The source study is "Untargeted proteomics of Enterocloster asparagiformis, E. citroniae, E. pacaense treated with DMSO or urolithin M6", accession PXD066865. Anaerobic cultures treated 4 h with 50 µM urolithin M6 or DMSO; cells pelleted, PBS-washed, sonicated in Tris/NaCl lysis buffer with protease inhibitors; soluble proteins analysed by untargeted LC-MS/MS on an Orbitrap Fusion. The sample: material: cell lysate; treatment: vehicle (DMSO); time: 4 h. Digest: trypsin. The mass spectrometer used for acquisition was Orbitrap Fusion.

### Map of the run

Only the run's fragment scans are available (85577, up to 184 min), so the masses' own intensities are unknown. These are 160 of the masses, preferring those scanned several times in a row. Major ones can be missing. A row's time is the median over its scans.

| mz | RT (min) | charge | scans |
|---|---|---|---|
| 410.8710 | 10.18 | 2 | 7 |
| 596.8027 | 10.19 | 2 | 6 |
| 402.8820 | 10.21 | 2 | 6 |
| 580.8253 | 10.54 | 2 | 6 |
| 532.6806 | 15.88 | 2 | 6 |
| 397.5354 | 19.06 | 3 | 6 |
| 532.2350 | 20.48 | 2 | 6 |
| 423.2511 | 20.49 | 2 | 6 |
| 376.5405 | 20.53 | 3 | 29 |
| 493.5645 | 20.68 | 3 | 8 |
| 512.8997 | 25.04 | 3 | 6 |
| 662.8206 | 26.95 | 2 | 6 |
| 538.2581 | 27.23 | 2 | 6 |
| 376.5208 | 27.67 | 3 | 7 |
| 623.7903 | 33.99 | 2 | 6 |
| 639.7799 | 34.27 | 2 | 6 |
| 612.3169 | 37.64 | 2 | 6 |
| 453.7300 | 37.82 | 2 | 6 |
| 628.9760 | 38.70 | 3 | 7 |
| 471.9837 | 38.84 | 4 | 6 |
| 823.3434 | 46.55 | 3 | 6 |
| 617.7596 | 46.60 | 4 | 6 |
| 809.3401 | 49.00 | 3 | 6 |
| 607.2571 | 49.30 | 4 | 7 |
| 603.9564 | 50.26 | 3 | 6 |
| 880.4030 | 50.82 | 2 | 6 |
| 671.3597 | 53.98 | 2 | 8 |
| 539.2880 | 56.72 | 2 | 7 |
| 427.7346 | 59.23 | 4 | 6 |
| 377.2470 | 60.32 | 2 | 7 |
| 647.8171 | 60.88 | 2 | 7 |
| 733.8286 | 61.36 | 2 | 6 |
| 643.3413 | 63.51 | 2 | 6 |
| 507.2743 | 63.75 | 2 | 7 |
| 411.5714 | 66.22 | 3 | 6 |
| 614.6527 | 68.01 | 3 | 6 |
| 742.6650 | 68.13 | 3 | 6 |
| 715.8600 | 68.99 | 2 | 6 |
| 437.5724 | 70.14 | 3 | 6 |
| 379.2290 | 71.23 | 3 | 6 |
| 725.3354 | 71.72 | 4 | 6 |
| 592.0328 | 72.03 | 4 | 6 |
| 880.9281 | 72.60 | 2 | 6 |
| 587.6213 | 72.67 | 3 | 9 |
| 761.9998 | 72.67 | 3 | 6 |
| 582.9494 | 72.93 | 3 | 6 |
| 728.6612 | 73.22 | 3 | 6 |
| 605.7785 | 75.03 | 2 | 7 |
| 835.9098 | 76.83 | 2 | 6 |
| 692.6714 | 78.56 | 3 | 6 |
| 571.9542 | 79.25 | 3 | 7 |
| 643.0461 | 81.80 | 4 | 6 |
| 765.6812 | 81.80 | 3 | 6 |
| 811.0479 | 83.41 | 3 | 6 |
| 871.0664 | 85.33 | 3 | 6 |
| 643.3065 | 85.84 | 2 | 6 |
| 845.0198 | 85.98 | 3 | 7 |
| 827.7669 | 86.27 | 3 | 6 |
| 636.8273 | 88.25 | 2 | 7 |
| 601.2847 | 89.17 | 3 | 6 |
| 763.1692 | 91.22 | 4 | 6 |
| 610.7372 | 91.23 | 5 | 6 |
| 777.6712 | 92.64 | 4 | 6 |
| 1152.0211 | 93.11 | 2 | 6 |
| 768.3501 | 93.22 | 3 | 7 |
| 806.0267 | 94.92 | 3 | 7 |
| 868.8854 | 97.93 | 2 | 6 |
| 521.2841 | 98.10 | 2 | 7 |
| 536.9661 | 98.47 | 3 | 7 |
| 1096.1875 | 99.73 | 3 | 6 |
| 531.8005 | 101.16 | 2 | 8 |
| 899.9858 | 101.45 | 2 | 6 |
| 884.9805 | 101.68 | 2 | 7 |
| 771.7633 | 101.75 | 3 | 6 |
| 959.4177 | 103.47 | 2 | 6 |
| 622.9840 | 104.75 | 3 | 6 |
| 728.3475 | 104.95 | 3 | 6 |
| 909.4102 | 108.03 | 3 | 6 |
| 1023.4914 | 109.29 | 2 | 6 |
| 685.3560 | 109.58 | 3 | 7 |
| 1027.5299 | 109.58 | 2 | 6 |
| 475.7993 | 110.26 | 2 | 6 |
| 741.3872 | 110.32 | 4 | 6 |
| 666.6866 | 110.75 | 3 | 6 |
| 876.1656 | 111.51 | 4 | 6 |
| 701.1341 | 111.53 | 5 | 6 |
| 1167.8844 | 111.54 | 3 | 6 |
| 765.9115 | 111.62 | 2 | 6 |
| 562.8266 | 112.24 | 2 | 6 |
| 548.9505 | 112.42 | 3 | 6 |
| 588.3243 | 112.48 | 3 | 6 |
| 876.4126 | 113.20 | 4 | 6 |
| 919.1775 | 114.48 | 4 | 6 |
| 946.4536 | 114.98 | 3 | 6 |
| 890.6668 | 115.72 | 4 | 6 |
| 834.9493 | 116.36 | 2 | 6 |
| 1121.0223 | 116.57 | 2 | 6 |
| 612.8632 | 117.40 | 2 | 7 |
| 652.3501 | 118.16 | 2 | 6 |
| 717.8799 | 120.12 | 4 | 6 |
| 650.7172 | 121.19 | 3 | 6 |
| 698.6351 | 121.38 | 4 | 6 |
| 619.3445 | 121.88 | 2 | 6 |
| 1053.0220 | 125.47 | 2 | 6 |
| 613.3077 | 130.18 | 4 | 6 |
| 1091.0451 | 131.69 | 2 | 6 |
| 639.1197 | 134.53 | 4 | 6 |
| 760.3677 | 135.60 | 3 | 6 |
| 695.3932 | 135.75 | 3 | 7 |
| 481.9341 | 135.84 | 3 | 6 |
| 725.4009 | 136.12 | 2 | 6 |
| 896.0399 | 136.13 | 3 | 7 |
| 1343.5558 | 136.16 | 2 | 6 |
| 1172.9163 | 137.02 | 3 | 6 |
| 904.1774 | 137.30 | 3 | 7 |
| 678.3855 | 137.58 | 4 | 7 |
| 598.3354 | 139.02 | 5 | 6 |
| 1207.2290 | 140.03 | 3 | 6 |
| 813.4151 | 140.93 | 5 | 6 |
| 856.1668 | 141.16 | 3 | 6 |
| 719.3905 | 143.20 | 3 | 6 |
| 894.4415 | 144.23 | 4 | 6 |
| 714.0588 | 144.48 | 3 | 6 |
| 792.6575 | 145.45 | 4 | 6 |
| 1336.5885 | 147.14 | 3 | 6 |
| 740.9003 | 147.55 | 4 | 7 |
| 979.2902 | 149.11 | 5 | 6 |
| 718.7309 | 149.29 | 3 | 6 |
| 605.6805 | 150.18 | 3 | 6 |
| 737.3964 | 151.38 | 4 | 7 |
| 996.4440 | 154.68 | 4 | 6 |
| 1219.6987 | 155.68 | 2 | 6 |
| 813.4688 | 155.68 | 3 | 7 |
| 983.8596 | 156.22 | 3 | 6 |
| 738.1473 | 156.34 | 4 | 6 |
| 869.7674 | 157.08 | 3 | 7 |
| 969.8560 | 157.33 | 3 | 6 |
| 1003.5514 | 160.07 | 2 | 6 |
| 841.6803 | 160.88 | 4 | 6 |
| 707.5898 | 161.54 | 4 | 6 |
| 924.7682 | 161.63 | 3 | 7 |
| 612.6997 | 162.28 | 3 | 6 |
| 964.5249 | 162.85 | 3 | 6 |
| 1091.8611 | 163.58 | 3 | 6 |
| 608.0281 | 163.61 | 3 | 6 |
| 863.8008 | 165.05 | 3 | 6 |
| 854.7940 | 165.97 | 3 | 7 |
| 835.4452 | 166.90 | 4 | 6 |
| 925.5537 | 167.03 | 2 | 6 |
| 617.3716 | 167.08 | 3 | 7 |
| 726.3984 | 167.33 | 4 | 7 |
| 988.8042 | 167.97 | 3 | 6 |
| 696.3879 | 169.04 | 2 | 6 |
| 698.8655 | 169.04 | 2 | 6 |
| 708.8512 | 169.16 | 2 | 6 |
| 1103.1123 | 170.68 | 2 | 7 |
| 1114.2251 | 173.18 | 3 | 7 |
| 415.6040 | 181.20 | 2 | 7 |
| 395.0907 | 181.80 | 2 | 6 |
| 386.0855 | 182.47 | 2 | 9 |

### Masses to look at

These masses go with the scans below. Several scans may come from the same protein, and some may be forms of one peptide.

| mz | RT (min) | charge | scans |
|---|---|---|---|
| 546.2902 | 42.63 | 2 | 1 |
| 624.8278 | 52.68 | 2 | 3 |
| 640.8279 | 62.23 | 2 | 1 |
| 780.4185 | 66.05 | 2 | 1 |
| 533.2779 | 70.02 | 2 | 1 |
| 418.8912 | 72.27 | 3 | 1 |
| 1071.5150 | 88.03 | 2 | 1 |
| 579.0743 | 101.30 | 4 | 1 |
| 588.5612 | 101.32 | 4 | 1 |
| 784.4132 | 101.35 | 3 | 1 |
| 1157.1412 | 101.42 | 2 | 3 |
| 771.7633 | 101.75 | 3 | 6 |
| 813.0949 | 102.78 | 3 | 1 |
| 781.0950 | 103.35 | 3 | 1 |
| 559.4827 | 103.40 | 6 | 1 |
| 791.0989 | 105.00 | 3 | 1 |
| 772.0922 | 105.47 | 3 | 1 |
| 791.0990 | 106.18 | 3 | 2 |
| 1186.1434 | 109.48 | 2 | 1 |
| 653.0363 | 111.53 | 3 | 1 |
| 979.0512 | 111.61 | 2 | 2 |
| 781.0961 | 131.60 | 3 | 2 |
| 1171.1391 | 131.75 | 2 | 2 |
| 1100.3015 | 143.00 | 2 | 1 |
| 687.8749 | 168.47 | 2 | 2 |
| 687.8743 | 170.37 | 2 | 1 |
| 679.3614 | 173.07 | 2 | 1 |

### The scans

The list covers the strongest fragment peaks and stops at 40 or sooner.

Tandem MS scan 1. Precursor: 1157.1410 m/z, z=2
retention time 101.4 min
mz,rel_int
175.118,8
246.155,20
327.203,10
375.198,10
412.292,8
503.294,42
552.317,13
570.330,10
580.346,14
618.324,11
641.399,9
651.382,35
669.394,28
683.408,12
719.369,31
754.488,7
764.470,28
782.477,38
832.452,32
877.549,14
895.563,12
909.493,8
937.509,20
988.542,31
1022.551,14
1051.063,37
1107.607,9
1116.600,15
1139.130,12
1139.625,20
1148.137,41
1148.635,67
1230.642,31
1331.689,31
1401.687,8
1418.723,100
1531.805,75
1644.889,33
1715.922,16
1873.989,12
Fragment assignments:
175.12 → y1 +R
246.16 → y2 +A
375.20 → y3 +E
503.29 → y4 +K
618.32 → y5 +D
719.37 → y6 +T
832.45 → y7 +I
988.54 → y9 +GV
1116.60 → y10 +Q
1230.64 → y11 +N
1331.69 → y12 +T
1418.72 → y13 +S
1531.81 → y14 +I
1644.89 → y15 +I
1715.92 → y16 +A
1873.99 → y18 +GT
937.51 → y18++
1022.55 → y20++ +GL
1051.06 → y21++ +G
1107.61 → y22++ +L
327.20 → b4
669.39 → b8
782.48 → b9 +I
895.56 → b10 +I
1401.69 → y13-NH3
580.35 → b7-H2O
651.38 → b8-H2O
764.47 → b9-H2O
877.55 → b10-H2O
641.40 → a8
1148.14 → precursor-H2O++
1148.64 → precursor-NH3++
Rank 1: VLGGLGTAIISTNQGVITDKEAR
Est. probability: 0.99
Close rivals: -
From: Small ribosomal subunit protein uS8 (rpsH, A0A3E2V8J0, Enterocloster citroniae)

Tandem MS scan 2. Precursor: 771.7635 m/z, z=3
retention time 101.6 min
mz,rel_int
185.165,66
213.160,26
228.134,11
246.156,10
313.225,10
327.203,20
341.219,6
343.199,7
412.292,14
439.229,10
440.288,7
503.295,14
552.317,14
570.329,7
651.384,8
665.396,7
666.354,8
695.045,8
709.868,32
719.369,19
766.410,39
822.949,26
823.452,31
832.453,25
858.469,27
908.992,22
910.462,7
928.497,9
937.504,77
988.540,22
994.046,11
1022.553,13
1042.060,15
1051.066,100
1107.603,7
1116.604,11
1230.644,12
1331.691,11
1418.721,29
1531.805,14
The same neutral mass as scan 1, in a different charge state and at about the same time. The peaks in common include scan 1's y11, y12, y13, y14, y18++, y20++, y21++ and y22++.
Fragment assignments:
246.16 → y2 +AR
503.30 → y4 +KE
719.37 → y6 +TD
832.45 → y7 +I
988.54 → y9 +GV
1116.60 → y10 +Q
1230.64 → y11 +N
1331.69 → y12 +T
666.35 → y12++
1418.72 → y13 +S
709.87 → y13++
1531.81 → y14 +I
766.41 → y14++
822.95 → y15++ +I
858.47 → y16++ +A
908.99 → y17++ +T
937.50 → y18++ +G
994.05 → y19++ +L
1022.55 → y20++ +G
1051.07 → y21++ +G
1107.60 → y22++ +L
213.16 → b2 +VL
327.20 → b4 +GG
440.29 → b5 +L
928.50 → y18-H2O++
1042.06 → y21-H2O++
651.38 → b8-H2O
185.17 → a2
412.29 → a5
228.13 → internal-LGG
341.22 → internal-LGGL
343.20 → internal-LGTA
823.45 → y15++ M+1
Rank 1: VLGGLGTAIISTNQGVITDKEAR
Est. probability: 0.99
Close rivals: -
From: Small ribosomal subunit protein uS8 (rpsH, A0A3E2V8J0, Enterocloster citroniae)

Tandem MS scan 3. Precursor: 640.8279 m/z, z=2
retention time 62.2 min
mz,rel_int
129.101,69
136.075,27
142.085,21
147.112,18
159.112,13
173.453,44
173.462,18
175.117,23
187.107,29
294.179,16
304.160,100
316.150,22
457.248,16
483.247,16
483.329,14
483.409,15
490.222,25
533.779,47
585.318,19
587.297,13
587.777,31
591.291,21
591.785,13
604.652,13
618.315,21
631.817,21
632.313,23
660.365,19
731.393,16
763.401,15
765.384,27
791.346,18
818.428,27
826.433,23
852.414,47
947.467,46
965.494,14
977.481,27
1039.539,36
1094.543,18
Fragment assignments:
175.12 → y1 +R
304.16 → y2 +E
490.22 → y4 +AD
618.32 → y5 +K
765.38 → y6 +F
852.41 → y7 +S
965.49 → y8 +L
483.25 → y8++
533.78 → y9++ +T
591.29 → y10++ +D
316.15 → b3 +VDT
977.48 → b9
187.11 → a2
631.82 → precursor-H2O++
632.31 → precursor-NH3++
Rank 1: VDTLSFKADER
Est. probability: 0.99
Close rivals: -
From: adenosylhomocysteine nucleosidase (ABID13_002132, A0ABV2FWV0, Enterocloster citroniae)

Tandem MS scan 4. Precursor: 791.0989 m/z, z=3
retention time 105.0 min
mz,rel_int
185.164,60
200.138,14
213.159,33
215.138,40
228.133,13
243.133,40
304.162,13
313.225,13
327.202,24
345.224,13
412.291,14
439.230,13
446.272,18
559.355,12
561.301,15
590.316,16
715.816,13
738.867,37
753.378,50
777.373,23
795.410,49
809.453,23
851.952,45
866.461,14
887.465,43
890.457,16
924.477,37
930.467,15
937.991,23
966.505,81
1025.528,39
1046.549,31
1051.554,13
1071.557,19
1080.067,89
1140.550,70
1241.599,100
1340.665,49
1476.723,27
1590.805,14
Compared with scan 2, this peptide measures about 58.01 Da heavier. Recurring here: scan 2's b2 and b4. Shifted by that mass: that scan's y4 to 561.30, y6 to 777.37, y7 to 890.46, y9 to 1046.55, y13 to 1476.72.
Fragment assignments:
561.30 → y4
777.37 → y6 +TD
890.46 → y7 +I
1046.55 → y9 +GV
1476.72 → y13
738.87 → y13++
795.41 → y14++ +I
851.95 → y15++ +I
887.47 → y16++ +A
937.99 → y17++ +T
966.51 → y18++ +G
1051.55 → y20++ +GL
1080.07 → y21++ +G
213.16 → b2 +VL
327.20 → b4 +GG
1071.56 → y21-NH3++
185.16 → a2
215.14 → internal-IT
228.13 → internal-LGG
Rank 1: VLGGLGTAIISTNQGVITDK[Carboxymethyl]EAR
Est. probability: 0.50
Close rivals: -
From: Small ribosomal subunit protein uS8 (rpsH, A0A3E2V8J0, Enterocloster citroniae), if the peptide is right

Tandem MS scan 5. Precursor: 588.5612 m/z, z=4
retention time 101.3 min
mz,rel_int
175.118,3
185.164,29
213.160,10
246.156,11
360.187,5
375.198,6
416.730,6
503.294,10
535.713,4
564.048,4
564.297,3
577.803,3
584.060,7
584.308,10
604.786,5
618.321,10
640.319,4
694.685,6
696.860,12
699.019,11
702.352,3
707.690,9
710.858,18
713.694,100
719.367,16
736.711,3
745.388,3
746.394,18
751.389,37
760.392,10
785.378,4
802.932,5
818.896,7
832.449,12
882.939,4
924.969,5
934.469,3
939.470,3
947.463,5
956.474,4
Fragment assignments: nothing assigned
Rank 1: unknown

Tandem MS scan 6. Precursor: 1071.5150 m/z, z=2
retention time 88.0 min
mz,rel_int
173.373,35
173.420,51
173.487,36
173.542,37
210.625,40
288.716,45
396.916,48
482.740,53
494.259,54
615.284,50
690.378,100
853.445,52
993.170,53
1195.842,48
Fragment assignments:
494.26 → y4
690.38 → y6 +PV
853.45 → y7 +Y
Rank 1: AISDKADDSATVDYPVFEAK
Est. probability: 0.60
Close rivals: -
From: adenosylhomocysteine nucleosidase (ABID13_002132, A0ABV2FWV0, Enterocloster citroniae), if the peptide is right

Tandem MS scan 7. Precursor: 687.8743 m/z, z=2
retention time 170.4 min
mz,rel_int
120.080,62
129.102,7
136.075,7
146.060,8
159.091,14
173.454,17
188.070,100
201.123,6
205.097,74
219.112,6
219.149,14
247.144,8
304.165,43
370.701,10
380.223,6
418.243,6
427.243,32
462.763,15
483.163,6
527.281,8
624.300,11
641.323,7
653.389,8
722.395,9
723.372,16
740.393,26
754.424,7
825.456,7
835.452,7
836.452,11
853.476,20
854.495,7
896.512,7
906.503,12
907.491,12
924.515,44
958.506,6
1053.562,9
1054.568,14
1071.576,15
Fragment assignments:
205.10 → y1 +W
304.17 → y2 +V
641.32 → b7
740.39 → b8 +V
853.48 → b9 +L
924.52 → b10 +A
1071.58 → b11 +F
624.30 → b7-NH3
723.37 → b8-NH3
836.45 → b9-NH3
906.50 → b10-H2O
907.49 → b10-NH3
1053.56 → b11-H2O
896.51 → a10
219.11 → internal-AF
219.15 → internal-FV-CO
247.14 → internal-FV
120.08 → immonium F
159.09 → immonium W
Rank 1: QLGVGGEVLAFVW
Est. probability: 0.99
Close rivals: -
From: Small ribosomal subunit protein uS8 (rpsH, A0A3E2V8J0, Enterocloster citroniae)

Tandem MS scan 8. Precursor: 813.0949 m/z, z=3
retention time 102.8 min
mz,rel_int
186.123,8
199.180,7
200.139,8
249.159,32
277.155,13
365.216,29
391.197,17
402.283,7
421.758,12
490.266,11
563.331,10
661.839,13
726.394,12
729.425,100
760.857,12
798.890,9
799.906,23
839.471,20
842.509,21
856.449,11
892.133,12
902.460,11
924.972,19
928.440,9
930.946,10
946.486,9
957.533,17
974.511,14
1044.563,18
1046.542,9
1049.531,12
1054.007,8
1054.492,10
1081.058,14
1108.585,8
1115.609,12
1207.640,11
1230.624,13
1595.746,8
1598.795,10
Fragment assignments: nothing assigned
Rank 1: unassigned

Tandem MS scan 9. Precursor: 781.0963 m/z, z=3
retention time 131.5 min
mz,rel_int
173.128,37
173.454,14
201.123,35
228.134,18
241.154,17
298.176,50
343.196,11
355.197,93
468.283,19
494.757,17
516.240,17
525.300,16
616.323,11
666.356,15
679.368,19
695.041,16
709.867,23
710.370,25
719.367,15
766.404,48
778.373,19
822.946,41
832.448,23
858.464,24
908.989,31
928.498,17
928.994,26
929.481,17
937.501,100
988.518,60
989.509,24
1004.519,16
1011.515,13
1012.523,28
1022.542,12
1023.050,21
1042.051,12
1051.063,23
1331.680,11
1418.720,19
Compared with scan 2, this peptide measures about 28.00 Da heavier. The peaks in common include scan 2's y13, y13++, y14++, y15++, y16++, y17++, y18++ and y21++. Moved by the same mass: that scan's b2 to 241.15, b4 to 355.20, b5 to 468.28.
Fragment assignments:
719.37 → y6
832.45 → y7 +I
1331.68 → y12
1418.72 → y13 +S
709.87 → y13++
766.40 → y14++ +I
822.95 → y15++ +I
858.46 → y16++ +A
908.99 → y17++ +T
937.50 → y18++ +G
1051.06 → y21++ +GGL
241.15 → b2 +[Formyl]-VL
298.18 → b3 +G
355.20 → b4 +G
468.28 → b5 +L
525.30 → b6 +G
928.50 → y18-H2O++
928.99 → y18-NH3++
1042.05 → y21-H2O++
173.13 → internal-IS-CO
201.12 → internal-IS
228.13 → internal-LGG
343.20 → internal-LGTA
710.37 → y13++ M+1
Rank 1: [Formyl]-VLGGLGTAIISTNQGVITDKEAR
Est. probability: 0.90
Close rivals: -
From: Small ribosomal subunit protein uS8 (rpsH, A0A3E2V8J0, Enterocloster citroniae)

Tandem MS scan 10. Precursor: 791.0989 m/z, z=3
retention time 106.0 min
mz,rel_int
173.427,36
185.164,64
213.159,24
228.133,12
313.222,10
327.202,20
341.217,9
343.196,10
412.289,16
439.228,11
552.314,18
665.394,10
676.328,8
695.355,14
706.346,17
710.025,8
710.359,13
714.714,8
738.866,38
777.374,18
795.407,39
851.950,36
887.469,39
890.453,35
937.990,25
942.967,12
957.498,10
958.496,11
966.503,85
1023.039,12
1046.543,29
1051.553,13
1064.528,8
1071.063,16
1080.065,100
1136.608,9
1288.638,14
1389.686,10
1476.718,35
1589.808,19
Compared with scan 2, the neutral mass is about 58.01 Da heavier. The peaks in common include scan 2's b2 and b4. Shifted by that mass: that scan's y6 to 777.37, y7 to 890.45, y9 to 1046.54, y11 to 1288.64, y12 to 1389.69.
Fragment assignments:
676.33 → y5
777.37 → y6 +T
890.45 → y7 +I
1046.54 → y9 +GV
1288.64 → y11 +NQ
1389.69 → y12 +T
695.36 → y12++
1476.72 → y13 +S
738.87 → y13++
1589.81 → y14 +I
795.41 → y14++
851.95 → y15++ +I
887.47 → y16++ +A
937.99 → y17++ +T
966.50 → y18++ +G
1023.04 → y19++ +L
1051.55 → y20++ +G
1080.07 → y21++ +G
1136.61 → y22++ +L
213.16 → b2 +VL
327.20 → b4 +GG
957.50 → y18-H2O++
1071.06 → y21-H2O++
185.16 → a2
228.13 → internal-LGG
341.22 → internal-LGGL
343.20 → internal-LGTA
Rank 1: VLGGLGTAIISTNQGVITDK[Carboxymethyl]EAR
Est. probability: 0.70
Close rivals: -
From: Small ribosomal subunit protein uS8 (rpsH, A0A3E2V8J0, Enterocloster citroniae), if the peptide is right

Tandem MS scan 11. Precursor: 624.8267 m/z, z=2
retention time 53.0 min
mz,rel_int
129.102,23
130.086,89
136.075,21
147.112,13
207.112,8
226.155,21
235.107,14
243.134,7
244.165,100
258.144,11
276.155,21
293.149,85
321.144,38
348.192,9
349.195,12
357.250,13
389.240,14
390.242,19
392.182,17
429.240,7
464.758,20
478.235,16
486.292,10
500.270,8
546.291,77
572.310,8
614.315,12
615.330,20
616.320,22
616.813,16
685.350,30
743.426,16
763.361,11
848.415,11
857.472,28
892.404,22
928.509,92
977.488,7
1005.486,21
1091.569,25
Fragment assignments: nothing assigned
Rank 1: unknown

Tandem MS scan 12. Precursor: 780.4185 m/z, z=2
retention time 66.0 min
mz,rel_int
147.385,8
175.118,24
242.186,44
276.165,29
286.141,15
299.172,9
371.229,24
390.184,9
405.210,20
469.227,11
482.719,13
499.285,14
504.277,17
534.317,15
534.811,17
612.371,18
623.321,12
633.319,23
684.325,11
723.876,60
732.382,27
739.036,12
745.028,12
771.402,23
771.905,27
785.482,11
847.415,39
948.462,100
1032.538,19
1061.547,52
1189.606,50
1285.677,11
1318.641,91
Fragment assignments:
175.12 → y1 +R
276.17 → y2 +T
405.21 → y3 +E
504.28 → y4 +V
633.32 → y5 +E
732.38 → y6 +V
847.42 → y7 +D
948.46 → y8 +T
1061.55 → y9 +L
1189.61 → y10 +Q
1318.64 → y11 +E
723.88 → y12++ +K
242.19 → b2 +IK
371.23 → b3 +E
499.29 → b4 +Q
612.37 → b5 +L
771.91 → precursor-NH3++
Rank 1: IKEQLTDVEVETR
Est. probability: 0.99
Close rivals: -
From: adenosylhomocysteine nucleosidase (ABID13_002132, A0ABV2FWV0, Enterocloster citroniae)

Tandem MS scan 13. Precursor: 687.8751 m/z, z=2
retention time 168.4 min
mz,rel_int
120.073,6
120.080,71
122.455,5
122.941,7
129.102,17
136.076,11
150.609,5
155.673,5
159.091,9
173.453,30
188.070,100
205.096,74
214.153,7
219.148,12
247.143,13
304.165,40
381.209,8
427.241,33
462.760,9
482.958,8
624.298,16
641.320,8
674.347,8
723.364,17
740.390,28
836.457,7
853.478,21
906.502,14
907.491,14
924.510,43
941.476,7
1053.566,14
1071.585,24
Same precursor as scan 7, but 2 min earlier. The peaks in common include that scan's b7, b8, b9, b10, b11, y1 and y2.
Fragment assignments:
205.10 → y1 +W
304.17 → y2 +V
641.32 → b7
740.39 → b8 +V
853.48 → b9 +L
924.51 → b10 +A
1071.59 → b11 +F
381.21 → b4-NH3
624.30 → b7-NH3
723.36 → b8-NH3
836.46 → b9-NH3
906.50 → b10-H2O
907.49 → b10-NH3
1053.57 → b11-H2O
214.15 → a2
219.15 → internal-FV-CO
247.14 → internal-FV
120.08 → immonium F
159.09 → immonium W
Rank 1: QLGVGGEVLAFVW
Est. probability: 0.99
Close rivals: -
From: Small ribosomal subunit protein uS8 (rpsH, A0A3E2V8J0, Enterocloster citroniae)

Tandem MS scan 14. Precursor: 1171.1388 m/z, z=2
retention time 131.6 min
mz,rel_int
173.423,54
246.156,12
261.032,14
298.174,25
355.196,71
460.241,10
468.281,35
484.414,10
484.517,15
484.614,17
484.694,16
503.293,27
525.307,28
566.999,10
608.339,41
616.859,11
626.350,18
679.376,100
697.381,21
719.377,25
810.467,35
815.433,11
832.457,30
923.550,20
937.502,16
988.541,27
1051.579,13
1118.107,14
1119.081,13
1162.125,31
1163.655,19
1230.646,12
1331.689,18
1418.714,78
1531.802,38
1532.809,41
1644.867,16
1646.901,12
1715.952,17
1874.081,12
Same neutral mass as scan 9, at another charge and at about the same time. Shared peaks include that scan's b4, b5, b6, y6, y7, y12, y13 and y18++.
Fragment assignments:
246.16 → y2 +AR
503.29 → y4 +KE
719.38 → y6 +TD
832.46 → y7 +I
988.54 → y9 +GV
1230.65 → y11 +NQ
1331.69 → y12 +T
1418.71 → y13 +S
1531.80 → y14 +I
1644.87 → y15 +I
1715.95 → y16 +A
937.50 → y18++ +GT
298.17 → b3 +[Formyl]-VLG
355.20 → b4 +G
468.28 → b5 +L
525.31 → b6 +G
626.35 → b7 +T
697.38 → b8 +A
810.47 → b9 +I
923.55 → b10 +I
815.43 → y7-NH3
608.34 → b7-H2O
679.38 → b8-H2O
1162.13 → precursor-H2O++
1532.81 → y14 M+1
Rank 1: [Formyl]-VLGGLGTAIISTNQGVITDKEAR
Est. probability: 0.90
Close rivals: -
From: Small ribosomal subunit protein uS8 (rpsH, A0A3E2V8J0, Enterocloster citroniae)

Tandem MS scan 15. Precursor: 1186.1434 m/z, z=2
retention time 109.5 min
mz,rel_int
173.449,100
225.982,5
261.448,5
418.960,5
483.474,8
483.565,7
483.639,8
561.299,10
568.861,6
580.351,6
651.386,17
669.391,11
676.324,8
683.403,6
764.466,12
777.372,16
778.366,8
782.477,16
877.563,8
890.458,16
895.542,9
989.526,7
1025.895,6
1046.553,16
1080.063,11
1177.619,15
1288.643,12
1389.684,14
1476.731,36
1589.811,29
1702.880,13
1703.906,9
Against scan 2, the neutral mass is about 58.00 Da heavier. Shifted by that mass: that scan's y4 to 561.30, y6 to 777.37, y7 to 890.46, y9 to 1046.55, y11 to 1288.64.
Fragment assignments:
561.30 → y4
676.32 → y5 +D
777.37 → y6 +T
890.46 → y7 +I
989.53 → y8 +V
1046.55 → y9 +G
1288.64 → y11 +NQ
1389.68 → y12 +T
1476.73 → y13 +S
1589.81 → y14 +I
1702.88 → y15 +I
1080.06 → y21++
669.39 → b8
782.48 → b9 +I
580.35 → b7-H2O
651.39 → b8-H2O
764.47 → b9-H2O
1177.62 → precursor-NH3++
Rank 1: VLGGLGTAIISTNQGVITDK[Carboxymethyl]EAR
Est. probability: 0.70
Close rivals: -
From: Small ribosomal subunit protein uS8 (rpsH, A0A3E2V8J0, Enterocloster citroniae), if the peptide is right

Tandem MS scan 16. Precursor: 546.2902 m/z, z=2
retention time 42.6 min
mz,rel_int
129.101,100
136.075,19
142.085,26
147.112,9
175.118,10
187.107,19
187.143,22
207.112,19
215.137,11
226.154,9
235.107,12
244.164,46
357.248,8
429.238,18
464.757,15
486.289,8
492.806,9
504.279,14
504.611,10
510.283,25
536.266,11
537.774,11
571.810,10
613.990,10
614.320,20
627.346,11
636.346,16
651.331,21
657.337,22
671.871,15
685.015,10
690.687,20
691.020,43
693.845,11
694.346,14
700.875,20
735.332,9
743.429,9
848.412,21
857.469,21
Fragment assignments:
147.11 → y1 +K
244.16 → y2 +P
357.25 → y3 +L
486.29 → y4 +E
743.43 → y6 +KE
857.47 → y7 +N
429.24 → y7++
464.76 → y8++ +A
235.11 → b2 +YA
735.33 → b6
848.41 → b7 +L
129.10 → y1-H2O
226.15 → y2-H2O
207.11 → a2
537.77 → precursor-NH3++
136.08 → immonium Y
Rank 1: YANKEELPK
Est. probability: 0.99
Close rivals: -
From: Small ribosomal subunit protein uS8 (rpsH, A0A3E2V8J0, Enterocloster citroniae)

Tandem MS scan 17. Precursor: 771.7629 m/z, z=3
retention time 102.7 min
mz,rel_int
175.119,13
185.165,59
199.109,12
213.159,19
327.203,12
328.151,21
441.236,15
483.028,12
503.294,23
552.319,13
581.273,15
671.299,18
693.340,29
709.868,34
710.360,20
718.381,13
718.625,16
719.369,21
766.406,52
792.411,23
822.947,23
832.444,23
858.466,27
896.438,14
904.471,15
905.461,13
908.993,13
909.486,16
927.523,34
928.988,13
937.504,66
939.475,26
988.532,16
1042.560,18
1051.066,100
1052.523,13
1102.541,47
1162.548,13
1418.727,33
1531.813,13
The same neutral mass as scan 1, at another charge. The peaks in common include that scan's y4, y6, y7, y9, y13, y14, y18++ and y21++.
Fragment assignments:
175.12 → y1 +R
503.29 → y4 +KEA
719.37 → y6 +TD
832.44 → y7 +I
988.53 → y9 +GV
1418.73 → y13
709.87 → y13++
1531.81 → y14 +I
766.41 → y14++
822.95 → y15++ +I
858.47 → y16++ +A
908.99 → y17++ +T
937.50 → y18++ +G
1051.07 → y21++ +GGL
213.16 → b2 +VL
327.20 → b4 +GG
928.99 → y18-NH3++
1042.56 → y21-NH3++
185.17 → a2
909.49 → y17++ M+1
Rank 1: VLGGLGTAIISTNQGVITDKEAR
Est. probability: 0.99
Close rivals: -
From: Small ribosomal subunit protein uS8 (rpsH, A0A3E2V8J0, Enterocloster citroniae)

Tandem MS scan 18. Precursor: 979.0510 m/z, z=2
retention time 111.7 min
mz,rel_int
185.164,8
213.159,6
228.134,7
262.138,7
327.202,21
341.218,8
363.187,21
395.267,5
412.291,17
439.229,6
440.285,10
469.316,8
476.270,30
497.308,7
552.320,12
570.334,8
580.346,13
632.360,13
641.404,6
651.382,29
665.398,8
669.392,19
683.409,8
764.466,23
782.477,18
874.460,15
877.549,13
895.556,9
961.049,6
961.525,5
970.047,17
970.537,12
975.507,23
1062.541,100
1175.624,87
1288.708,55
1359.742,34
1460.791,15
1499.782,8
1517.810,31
Against scan 17, the neutral mass is about 356.18 Da lighter. Shared peaks include that scan's b2 and b4. Moved by the same mass: scan 17's y6 to 363.19 (y3 here), y7 to 476.27 (y4 here), y9 to 632.36 (y6 here), y13 to 1062.54 (y10 here), y14 to 1175.62 (y11 here).
Fragment assignments:
262.14 → y2 +DK
363.19 → y3 +T
476.27 → y4 +I
632.36 → y6 +GV
874.46 → y8 +NQ
975.51 → y9 +T
1062.54 → y10 +S
1175.62 → y11 +I
1288.71 → y12 +I
1359.74 → y13 +A
1460.79 → y14 +T
1517.81 → y15 +G
213.16 → b2 +VL
327.20 → b4 +GG
440.29 → b5 +L
497.31 → b6 +G
669.39 → b8 +TA
782.48 → b9 +I
895.56 → b10 +I
580.35 → b7-H2O
651.38 → b8-H2O
764.47 → b9-H2O
877.55 → b10-H2O
185.16 → a2
412.29 → a5
970.05 → precursor-H2O++
970.54 → precursor-NH3++
228.13 → internal-LGG
341.22 → internal-LGGL
Rank 1: VLGGLGTAIISTNQGVITDK
Est. probability: 0.99
Close rivals: -
From: Small ribosomal subunit protein uS8 (rpsH, A0A3E2V8J0, Enterocloster citroniae)

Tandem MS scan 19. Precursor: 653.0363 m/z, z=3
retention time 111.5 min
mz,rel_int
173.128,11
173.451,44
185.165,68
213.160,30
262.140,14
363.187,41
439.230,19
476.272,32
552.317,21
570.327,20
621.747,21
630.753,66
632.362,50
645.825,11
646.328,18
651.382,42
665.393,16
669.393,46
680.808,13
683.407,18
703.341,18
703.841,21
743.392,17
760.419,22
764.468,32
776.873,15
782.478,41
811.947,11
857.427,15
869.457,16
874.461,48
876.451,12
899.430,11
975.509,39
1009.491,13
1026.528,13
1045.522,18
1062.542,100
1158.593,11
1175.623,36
The same neutral mass as scan 18, in a different charge state and at about the same time. The peaks in common include scan 18's y2, y3, y4, y6, y8, y9, y10 and y11.
Fragment assignments:
262.14 → y2 +DK
363.19 → y3 +T
476.27 → y4 +I
632.36 → y6 +GV
760.42 → y7 +Q
874.46 → y8 +N
975.51 → y9 +T
1062.54 → y10 +S
1175.62 → y11 +I
213.16 → b2 +VL
669.39 → b8
782.48 → b9 +I
743.39 → y7-NH3
1045.52 → y10-NH3
1158.59 → y11-NH3
651.38 → b8-H2O
764.47 → b9-H2O
185.17 → a2
Rank 1: VLGGLGTAIISTNQGVITDK
Est. probability: 0.99
Close rivals: -
From: Small ribosomal subunit protein uS8 (rpsH, A0A3E2V8J0, Enterocloster citroniae)

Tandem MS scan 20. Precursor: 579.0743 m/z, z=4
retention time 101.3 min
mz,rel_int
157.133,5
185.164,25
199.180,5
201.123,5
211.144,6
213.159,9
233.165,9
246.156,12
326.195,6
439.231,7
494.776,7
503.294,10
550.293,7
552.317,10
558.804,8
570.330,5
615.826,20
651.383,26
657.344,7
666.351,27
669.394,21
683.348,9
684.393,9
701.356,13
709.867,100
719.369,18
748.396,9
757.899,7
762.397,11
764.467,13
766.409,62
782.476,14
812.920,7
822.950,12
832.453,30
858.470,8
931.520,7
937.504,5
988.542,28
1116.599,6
Same neutral mass as scan 2, in a different charge state and at about the same time. The peaks in common include scan 2's y9, y10, y12++, y13++, y14++, y15++, y16++ and y18++.
Fragment assignments:
246.16 → y2 +AR
503.29 → y4 +KE
719.37 → y6 +TD
832.45 → y7 +I
931.52 → y8 +V
988.54 → y9 +G
494.78 → y9++
1116.60 → y10 +Q
558.80 → y10++
615.83 → y11++ +N
666.35 → y12++ +T
709.87 → y13++ +S
766.41 → y14++ +I
822.95 → y15++ +I
858.47 → y16++ +A
937.50 → y18++ +GT
213.16 → b2 +VL
669.39 → b8
782.48 → b9 +I
701.36 → y6-H2O
550.29 → y10-NH3++
657.34 → y12-H2O++
757.90 → y14-NH3++
651.38 → b8-H2O
764.47 → b9-H2O
185.16 → a2
201.12 → internal-IS
Rank 1: VLGGLGTAIISTNQGVITDKEAR
Est. probability: 0.99
Close rivals: -
From: Small ribosomal subunit protein uS8 (rpsH, A0A3E2V8J0, Enterocloster citroniae)

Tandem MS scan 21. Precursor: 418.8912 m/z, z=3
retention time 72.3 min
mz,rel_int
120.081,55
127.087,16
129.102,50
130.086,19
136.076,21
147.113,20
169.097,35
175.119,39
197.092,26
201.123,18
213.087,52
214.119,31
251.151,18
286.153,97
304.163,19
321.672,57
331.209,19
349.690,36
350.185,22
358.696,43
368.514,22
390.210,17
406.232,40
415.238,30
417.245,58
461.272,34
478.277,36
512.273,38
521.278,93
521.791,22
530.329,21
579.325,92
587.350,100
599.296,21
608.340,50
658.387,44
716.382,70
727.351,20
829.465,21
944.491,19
Fragment assignments:
175.12 → y1 +R
331.21 → y3 +VG
478.28 → y4 +F
579.33 → y5 +T
716.38 → y6 +H
358.70 → y6++
829.47 → y7 +I
415.24 → y7++
944.49 → y8 +D
521.28 → y9++ +P
214.12 → b2 +VN
349.69 → y6-H2O++
350.19 → y6-NH3++
406.23 → y7-H2O++
197.09 → b2-NH3
213.09 → internal-PD
251.15 → internal-IH
120.08 → immonium F
Rank 1: VNPDIHTFVGR
Est. probability: 0.99
Close rivals: -
From: adenosylhomocysteine nucleosidase (ABID13_002132, A0ABV2FWV0, Enterocloster citroniae)

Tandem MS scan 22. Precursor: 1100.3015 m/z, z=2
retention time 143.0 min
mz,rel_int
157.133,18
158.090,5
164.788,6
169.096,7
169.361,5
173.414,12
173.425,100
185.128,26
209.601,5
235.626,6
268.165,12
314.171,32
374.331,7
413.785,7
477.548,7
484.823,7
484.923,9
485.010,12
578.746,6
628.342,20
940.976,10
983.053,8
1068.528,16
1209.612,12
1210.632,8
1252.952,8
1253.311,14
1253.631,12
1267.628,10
Fragment assignments: nothing assigned
Rank 1: none found

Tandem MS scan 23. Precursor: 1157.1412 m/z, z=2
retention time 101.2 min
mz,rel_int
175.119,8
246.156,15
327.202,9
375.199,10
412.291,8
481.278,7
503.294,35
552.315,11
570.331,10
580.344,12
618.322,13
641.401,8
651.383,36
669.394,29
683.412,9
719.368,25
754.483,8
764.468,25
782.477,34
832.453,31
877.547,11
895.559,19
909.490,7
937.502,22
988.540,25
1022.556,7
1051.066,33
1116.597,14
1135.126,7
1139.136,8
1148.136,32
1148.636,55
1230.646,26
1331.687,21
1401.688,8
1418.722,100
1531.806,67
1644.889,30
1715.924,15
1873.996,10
Same neutral mass as scan 20, at another charge and at about the same time. Shared peaks include that scan's b9, y2, y4, y6, y7, y9, y10 and y18++.
Fragment assignments:
175.12 → y1 +R
246.16 → y2 +A
375.20 → y3 +E
503.29 → y4 +K
618.32 → y5 +D
719.37 → y6 +T
832.45 → y7 +I
988.54 → y9 +GV
1116.60 → y10 +Q
1230.65 → y11 +N
1331.69 → y12 +T
1418.72 → y13 +S
1531.81 → y14 +I
1644.89 → y15 +I
1715.92 → y16 +A
1874.00 → y18 +GT
937.50 → y18++
1022.56 → y20++ +GL
1051.07 → y21++ +G
327.20 → b4
669.39 → b8
782.48 → b9 +I
895.56 → b10 +I
1401.69 → y13-NH3
580.34 → b7-H2O
651.38 → b8-H2O
764.47 → b9-H2O
877.55 → b10-H2O
641.40 → a8
754.48 → a9
1148.14 → precursor-H2O++
1148.64 → precursor-NH3++
Rank 1: VLGGLGTAIISTNQGVITDKEAR
Est. probability: 0.99
Close rivals: -
From: Small ribosomal subunit protein uS8 (rpsH, A0A3E2V8J0, Enterocloster citroniae)

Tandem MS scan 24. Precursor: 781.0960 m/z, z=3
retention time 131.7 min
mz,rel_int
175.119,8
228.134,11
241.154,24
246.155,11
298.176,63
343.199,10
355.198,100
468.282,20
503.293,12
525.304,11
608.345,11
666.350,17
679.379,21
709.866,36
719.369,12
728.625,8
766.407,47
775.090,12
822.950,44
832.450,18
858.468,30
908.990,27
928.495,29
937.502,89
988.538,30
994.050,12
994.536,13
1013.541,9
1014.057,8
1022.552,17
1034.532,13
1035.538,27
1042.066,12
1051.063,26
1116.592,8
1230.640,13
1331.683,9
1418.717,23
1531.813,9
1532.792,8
Same precursor as scan 9 and at about the same time. The peaks in common include that scan's y13, y13++, y14++, y15++, y16++, y17++, y18++ and y21++.
Fragment assignments:
175.12 → y1 +R
246.16 → y2 +A
503.29 → y4 +KE
719.37 → y6 +TD
832.45 → y7 +I
988.54 → y9 +GV
1116.59 → y10 +Q
1230.64 → y11 +N
1331.68 → y12 +T
666.35 → y12++
1418.72 → y13 +S
709.87 → y13++
1531.81 → y14 +I
766.41 → y14++
822.95 → y15++ +I
858.47 → y16++ +A
908.99 → y17++ +T
937.50 → y18++ +G
994.05 → y19++ +L
1022.55 → y20++ +G
1051.06 → y21++ +G
241.15 → b2 +[Formyl]-VL
298.18 → b3 +G
355.20 → b4 +G
468.28 → b5 +L
525.30 → b6 +G
928.50 → y18-H2O++
1013.54 → y20-H2O++
1042.07 → y21-H2O++
608.35 → b7-H2O
679.38 → b8-H2O
775.09 → precursor-H2O+++
228.13 → internal-LGG
343.20 → internal-LGTA
Rank 1: [Formyl]-VLGGLGTAIISTNQGVITDKEAR
Est. probability: 0.90
Close rivals: -
From: Small ribosomal subunit protein uS8 (rpsH, A0A3E2V8J0, Enterocloster citroniae)

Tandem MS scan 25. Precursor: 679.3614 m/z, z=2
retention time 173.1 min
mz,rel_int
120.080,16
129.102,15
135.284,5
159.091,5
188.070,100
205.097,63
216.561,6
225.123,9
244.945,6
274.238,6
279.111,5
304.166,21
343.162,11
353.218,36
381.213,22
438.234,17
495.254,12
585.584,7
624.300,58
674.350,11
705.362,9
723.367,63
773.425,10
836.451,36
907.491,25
Relative to scan 7, the neutral mass is about 17.03 Da lighter. Shared peaks include scan 7's y1 and y2. Shifted by that mass: that scan's b7 to 624.30, b8 to 723.37, b9 to 836.45, b10 to 907.49.
Fragment assignments:
205.10 → y1 +W
304.17 → y2 +V
225.12 → b2 +[Gln->pyro-Glu]-QL
381.21 → b4 +GV
438.23 → b5 +G
495.25 → b6 +G
624.30 → b7 +E
723.37 → b8 +V
836.45 → b9 +L
907.49 → b10 +A
705.36 → b8-H2O
353.22 → a4
343.16 → internal-VGGE
120.08 → immonium F
159.09 → immonium W
Rank 1: [Gln->pyro-Glu]-QLGVGGEVLAFVW
Est. probability: 0.99
Close rivals: -
From: Small ribosomal subunit protein uS8 (rpsH, A0A3E2V8J0, Enterocloster citroniae)

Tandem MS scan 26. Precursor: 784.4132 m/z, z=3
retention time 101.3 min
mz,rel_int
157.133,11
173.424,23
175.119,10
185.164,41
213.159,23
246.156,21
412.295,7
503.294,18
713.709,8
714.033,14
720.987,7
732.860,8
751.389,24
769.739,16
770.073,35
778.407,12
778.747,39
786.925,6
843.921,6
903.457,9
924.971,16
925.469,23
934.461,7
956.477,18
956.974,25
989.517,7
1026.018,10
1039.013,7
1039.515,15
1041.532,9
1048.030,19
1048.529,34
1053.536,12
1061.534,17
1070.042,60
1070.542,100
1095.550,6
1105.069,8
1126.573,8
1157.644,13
Fragment assignments:
175.12 → y1 +R
246.16 → y2 +A
503.29 → y4 +KE
956.48 → y18++
1041.53 → y20++ +GL
1070.04 → y21++ +G
1126.57 → y22++ +L
751.39 → y22+++
213.16 → b2 +VL
1053.54 → b21++
1061.53 → y21-NH3++
185.16 → a2
778.41 → precursor-H2O+++
956.97 → y18++ M+1
1070.54 → y21++ M+1
Rank 1: VLGGLGTAIISTNQGVITDKEAR with a calcium ion in place of two protons (+37.947 Da) (unlocalised)
Est. probability: 0.40
Close rivals: -
From: Small ribosomal subunit protein uS8 (rpsH, A0A3E2V8J0, Enterocloster citroniae), if the peptide is right

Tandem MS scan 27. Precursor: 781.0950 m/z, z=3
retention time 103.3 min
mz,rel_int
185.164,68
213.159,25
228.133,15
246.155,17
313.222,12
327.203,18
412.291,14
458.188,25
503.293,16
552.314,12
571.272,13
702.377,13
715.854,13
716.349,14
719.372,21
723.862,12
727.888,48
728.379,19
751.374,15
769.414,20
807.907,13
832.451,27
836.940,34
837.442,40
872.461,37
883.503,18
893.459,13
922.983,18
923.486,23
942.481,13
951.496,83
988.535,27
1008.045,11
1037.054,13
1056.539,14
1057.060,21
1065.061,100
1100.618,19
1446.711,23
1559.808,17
Same neutral mass as scan 14, at another charge, but 28 min earlier. A modification may sit on another residue here, which would move the fragments between the two sites. Recurring here: scan 14's y2, y4, y6, y7 and y9.
Fragment assignments:
246.16 → y2 +AR
503.29 → y4 +KE
719.37 → y6 +TD
832.45 → y7 +I
988.54 → y9 +GV
1446.71 → y13
723.86 → y13++
1559.81 → y14 +I
836.94 → y15++ +I
872.46 → y16++ +A
922.98 → y17++ +T
951.50 → y18++ +G
1008.05 → y19++ +L
1065.06 → y21++ +GG
213.16 → b2 +VL
327.20 → b4 +GG
942.48 → y18-H2O++
1056.54 → y21-NH3++
185.16 → a2
228.13 → internal-LGG
837.44 → y15++ M+1
923.49 → y17++ M+1
Rank 1: VLGGLGTAIIS[Formyl]TNQGVITDKEAR
Est. probability: 0.65
Close rivals: VLGGLGTAIIST[Formyl]NQGVITDKEAR (0.20)
From: Small ribosomal subunit protein uS8 (rpsH, A0A3E2V8J0, Enterocloster citroniae)

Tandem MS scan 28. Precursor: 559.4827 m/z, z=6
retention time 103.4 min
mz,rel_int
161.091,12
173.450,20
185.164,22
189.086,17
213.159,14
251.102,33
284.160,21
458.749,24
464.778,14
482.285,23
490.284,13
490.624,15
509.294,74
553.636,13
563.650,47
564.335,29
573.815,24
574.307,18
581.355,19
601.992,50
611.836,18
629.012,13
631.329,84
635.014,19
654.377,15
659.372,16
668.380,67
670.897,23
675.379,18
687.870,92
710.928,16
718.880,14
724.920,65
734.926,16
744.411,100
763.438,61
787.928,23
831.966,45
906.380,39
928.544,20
Fragment assignments:
482.29 → y4
581.36 → y5 +V
928.54 → y8 +PLH
464.78 → y8++
670.90 → y12++
734.93 → y14++ +GA
490.28 → y14+++
763.44 → y15++ +G
509.29 → y15+++
563.65 → y16+++ +Y
601.99 → y17+++ +D
635.01 → y18+++ +V
611.84 → b11++
668.38 → b12++ +I
724.92 → b13++ +I
831.97 → b15++ +VD
659.37 → b12-H2O++
185.16 → internal-IV-CO
213.16 → internal-IV
Rank 1: LGLEKPEKPETIIVDYGGANVAKPLHVGHLR at M+1
Est. probability: 0.90
Close rivals: -
From: Arginine--tRNA ligase domain protein (CLOSTASPAR_03634, C0D2Z4, [Clostridium] asparagiforme)

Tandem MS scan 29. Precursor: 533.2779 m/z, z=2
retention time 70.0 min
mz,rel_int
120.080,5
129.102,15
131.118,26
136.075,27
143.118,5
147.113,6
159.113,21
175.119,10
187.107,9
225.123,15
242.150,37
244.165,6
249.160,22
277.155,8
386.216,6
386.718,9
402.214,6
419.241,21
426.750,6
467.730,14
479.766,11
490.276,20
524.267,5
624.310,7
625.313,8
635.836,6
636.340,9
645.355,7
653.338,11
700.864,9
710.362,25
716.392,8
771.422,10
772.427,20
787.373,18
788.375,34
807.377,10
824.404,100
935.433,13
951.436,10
Fragment assignments:
175.12 → y1 +R
419.24 → y3 +PF
490.28 → y4 +A
653.34 → y5 +Y
710.36 → y6 +G
824.40 → y7 +N
242.15 → b2 +LQ
402.21 → y3-NH3
807.38 → y7-NH3
935.43 → y8-NH3
225.12 → b2-NH3
524.27 → precursor-H2O++
120.08 → immonium F
136.08 → immonium Y
Rank 1: LQNGYAPFR
Est. probability: 0.99
Close rivals: -
From: Arginine--tRNA ligase domain protein (CLOSTASPAR_03634, C0D2Z4, [Clostridium] asparagiforme)

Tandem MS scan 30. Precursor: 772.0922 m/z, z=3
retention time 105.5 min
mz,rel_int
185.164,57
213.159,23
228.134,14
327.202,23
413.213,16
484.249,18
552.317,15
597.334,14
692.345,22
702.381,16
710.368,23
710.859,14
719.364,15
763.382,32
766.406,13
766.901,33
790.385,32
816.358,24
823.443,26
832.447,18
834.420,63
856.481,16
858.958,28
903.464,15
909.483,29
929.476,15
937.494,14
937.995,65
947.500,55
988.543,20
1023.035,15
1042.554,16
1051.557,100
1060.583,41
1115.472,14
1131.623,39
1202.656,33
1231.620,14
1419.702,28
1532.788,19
Against scan 2, the neutral mass is about 0.99 Da heavier. The peaks in common include scan 2's b2, b4, y6, y7 and y9. Moved by the same mass, divided by the ion's charge: that scan's y11 to 1231.62, y13 to 1419.70, y14 to 1532.79, y14++ to 766.90, y15++ to 823.44.
Fragment assignments:
719.36 → y6
832.45 → y7 +I
988.54 → y9 +GV
1231.62 → y11 +N[Deamidated]Q
1419.70 → y13 +ST
1532.79 → y14 +I
766.90 → y14++
823.44 → y15++ +I
858.96 → y16++ +A
909.48 → y17++ +T
938.00 → y18++ +G
1023.04 → y20++ +GL
1051.56 → y21++ +G
213.16 → b2 +VL
327.20 → b4 +GG
929.48 → y18-NH3++
1042.55 → y21-H2O++
185.16 → a2
766.41 → precursor-NH3+++
228.13 → internal-LGG
Rank 1: VLGGLGTAIISTN[Deamidated]QGVITDKEAR
Est. probability: 0.90
Close rivals: VLGGLGTAIISTNQ[Deamidated]GVITDKEAR (0.10)
From: Small ribosomal subunit protein uS8 (rpsH, A0A3E2V8J0, Enterocloster citroniae)

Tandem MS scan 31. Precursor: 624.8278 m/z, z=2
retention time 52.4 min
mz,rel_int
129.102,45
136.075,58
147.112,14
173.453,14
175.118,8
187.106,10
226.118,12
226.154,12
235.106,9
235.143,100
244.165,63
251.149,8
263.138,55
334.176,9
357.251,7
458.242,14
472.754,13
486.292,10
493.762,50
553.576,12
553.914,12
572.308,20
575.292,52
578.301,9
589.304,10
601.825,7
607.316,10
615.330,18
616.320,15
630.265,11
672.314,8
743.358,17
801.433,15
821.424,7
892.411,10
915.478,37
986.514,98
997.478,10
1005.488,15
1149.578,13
Compared with scan 16, the neutral mass is about 157.08 Da heavier. The peaks in common include scan 16's y1, y2, y3 and y4. Moved by the same mass: that scan's b6 to 892.41 (b7 here), b7 to 1005.49 (b8 here).
Fragment assignments:
147.11 → y1 +K
244.17 → y2 +P
357.25 → y3 +L
486.29 → y4 +E
615.33 → y5 +E
801.43 → y6 +K[Carboxymethyl]
915.48 → y7 +N
458.24 → y7++
986.51 → y8 +A
493.76 → y8++
1149.58 → y9 +Y
575.29 → y9++
263.14 → b2 +VY
334.18 → b3 +A
892.41 → b7
1005.49 → b8 +L
129.10 → y1-H2O
226.15 → y2-H2O
235.14 → a2
616.32 → precursor-NH3++
235.11 → internal-YA
136.08 → immonium Y
Rank 1: VYANK[Carboxymethyl]EELPK
Est. probability: 0.75
Close rivals: -
From: Small ribosomal subunit protein uS8 (rpsH, A0A3E2V8J0, Enterocloster citroniae), if the peptide is right

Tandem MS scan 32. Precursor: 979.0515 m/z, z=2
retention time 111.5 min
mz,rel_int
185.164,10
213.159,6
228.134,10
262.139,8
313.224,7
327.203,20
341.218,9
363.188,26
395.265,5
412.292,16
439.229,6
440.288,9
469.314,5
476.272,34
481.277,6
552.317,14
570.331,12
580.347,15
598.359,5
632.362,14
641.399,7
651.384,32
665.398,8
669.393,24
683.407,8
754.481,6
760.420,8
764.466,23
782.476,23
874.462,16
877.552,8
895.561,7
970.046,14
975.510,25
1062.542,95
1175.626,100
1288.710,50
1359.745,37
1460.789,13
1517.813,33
The same precursor as scan 18 and at about the same time. The peaks in common include scan 18's y8, y9, y10, y11, y12, y13, y14 and y15.
Fragment assignments:
262.14 → y2 +DK
363.19 → y3 +T
476.27 → y4 +I
632.36 → y6 +GV
760.42 → y7 +Q
874.46 → y8 +N
975.51 → y9 +T
1062.54 → y10 +S
1175.63 → y11 +I
1288.71 → y12 +I
1359.75 → y13 +A
1460.79 → y14 +T
1517.81 → y15 +G
213.16 → b2 +VL
327.20 → b4 +GG
440.29 → b5 +L
598.36 → b7 +GT
669.39 → b8 +A
782.48 → b9 +I
895.56 → b10 +I
580.35 → b7-H2O
651.38 → b8-H2O
764.47 → b9-H2O
877.55 → b10-H2O
185.16 → a2
412.29 → a5
641.40 → a8
754.48 → a9
970.05 → precursor-H2O++
228.13 → internal-LGG
341.22 → internal-LGGL
Rank 1: VLGGLGTAIISTNQGVITDK
Est. probability: 0.99
Close rivals: -
From: Small ribosomal subunit protein uS8 (rpsH, A0A3E2V8J0, Enterocloster citroniae)

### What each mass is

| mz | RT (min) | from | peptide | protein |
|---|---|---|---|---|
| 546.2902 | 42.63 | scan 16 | YANKEELPK | rpsH |
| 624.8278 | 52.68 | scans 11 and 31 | VYANK[Carboxymethyl]EELPK (uncertain) | rpsH, if the peptide is right |
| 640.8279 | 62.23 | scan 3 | VDTLSFKADER | adenosylhomocysteine nucleosidase (A0ABV2FWV0) |
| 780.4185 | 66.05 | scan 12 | IKEQLTDVEVETR | adenosylhomocysteine nucleosidase (A0ABV2FWV0) |
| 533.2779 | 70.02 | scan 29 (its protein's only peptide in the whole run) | LQNGYAPFR | Arginine--tRNA ligase domain protein (C0D2Z4) (rests on one peptide) |
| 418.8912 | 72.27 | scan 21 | VNPDIHTFVGR | adenosylhomocysteine nucleosidase (A0ABV2FWV0) |
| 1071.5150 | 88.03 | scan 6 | AISDKADDSATVDYPVFEAK (uncertain) | adenosylhomocysteine nucleosidase (A0ABV2FWV0), if the peptide is right |
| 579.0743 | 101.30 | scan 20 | VLGGLGTAIISTNQGVITDKEAR | rpsH |
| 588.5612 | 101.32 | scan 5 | unassigned | - |
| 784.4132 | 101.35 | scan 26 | VLGGLGTAIISTNQGVITDKEAR + a calcium ion in place of two protons (+37.947 Da) (site open) (only a guess) | rpsH, if the peptide is right |
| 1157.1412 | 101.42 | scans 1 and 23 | VLGGLGTAIISTNQGVITDKEAR | rpsH |
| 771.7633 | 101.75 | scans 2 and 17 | VLGGLGTAIISTNQGVITDKEAR | rpsH |
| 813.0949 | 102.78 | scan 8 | unassigned | - |
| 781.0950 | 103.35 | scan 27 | VLGGLGTAIIS[Formyl]TNQGVITDKEAR (site uncertain) | rpsH |
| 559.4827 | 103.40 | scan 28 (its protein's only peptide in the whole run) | LGLEKPEKPETIIVDYGGANVAKPLHVGHLR at M+1 | Arginine--tRNA ligase domain protein (C0D2Z4) (rests on one peptide) |
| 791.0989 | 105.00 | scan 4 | VLGGLGTAIISTNQGVITDK[Carboxymethyl]EAR (uncertain) | rpsH, if the peptide is right |
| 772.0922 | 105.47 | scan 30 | VLGGLGTAIISTN[Deamidated]QGVITDKEAR (site uncertain) | rpsH |
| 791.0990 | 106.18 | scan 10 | VLGGLGTAIISTNQGVITDK[Carboxymethyl]EAR (uncertain) | rpsH, if the peptide is right |
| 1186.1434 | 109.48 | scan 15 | VLGGLGTAIISTNQGVITDK[Carboxymethyl]EAR (uncertain) | rpsH, if the peptide is right |
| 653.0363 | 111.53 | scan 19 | VLGGLGTAIISTNQGVITDK | rpsH |
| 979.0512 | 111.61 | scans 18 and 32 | VLGGLGTAIISTNQGVITDK | rpsH |
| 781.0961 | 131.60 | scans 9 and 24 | [Formyl]-VLGGLGTAIISTNQGVITDKEAR | rpsH |
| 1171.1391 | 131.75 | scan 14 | [Formyl]-VLGGLGTAIISTNQGVITDKEAR | rpsH |
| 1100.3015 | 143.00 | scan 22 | unassigned | - |
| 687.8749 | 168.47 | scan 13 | QLGVGGEVLAFVW | rpsH |
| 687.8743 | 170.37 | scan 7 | QLGVGGEVLAFVW | rpsH |
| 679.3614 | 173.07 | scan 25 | [Gln->pyro-Glu]-QLGVGGEVLAFVW | rpsH |

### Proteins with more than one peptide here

- Scans 1, 2, 7, 9, 13, 14, 16, 17, 18, 19, 20, 23, 24, 25, 27, 30 and 32: 4 peptides of Small ribosomal subunit protein uS8 (rpsH, A0A3E2V8J0, Enterocloster citroniae). These scans cover residues 89-133 of its 133 residues. Scans 4, 10, 15, 26 and 31 may belong here too.
- Scans 3, 12 and 21: 3 peptides of adenosylhomocysteine nucleosidase (ABID13_002132, A0ABV2FWV0, Enterocloster citroniae). These scans cover residues 15-27, 114-124 and 136-146 of its 230 residues. Scan 6 may belong here too.
- Scans 28 and 29: 2 peptides of Arginine--tRNA ligase domain protein (CLOSTASPAR_03634, C0D2Z4, [Clostridium] asparagiforme). These scans cover residues 106-136 and 232-240 of its 350 residues.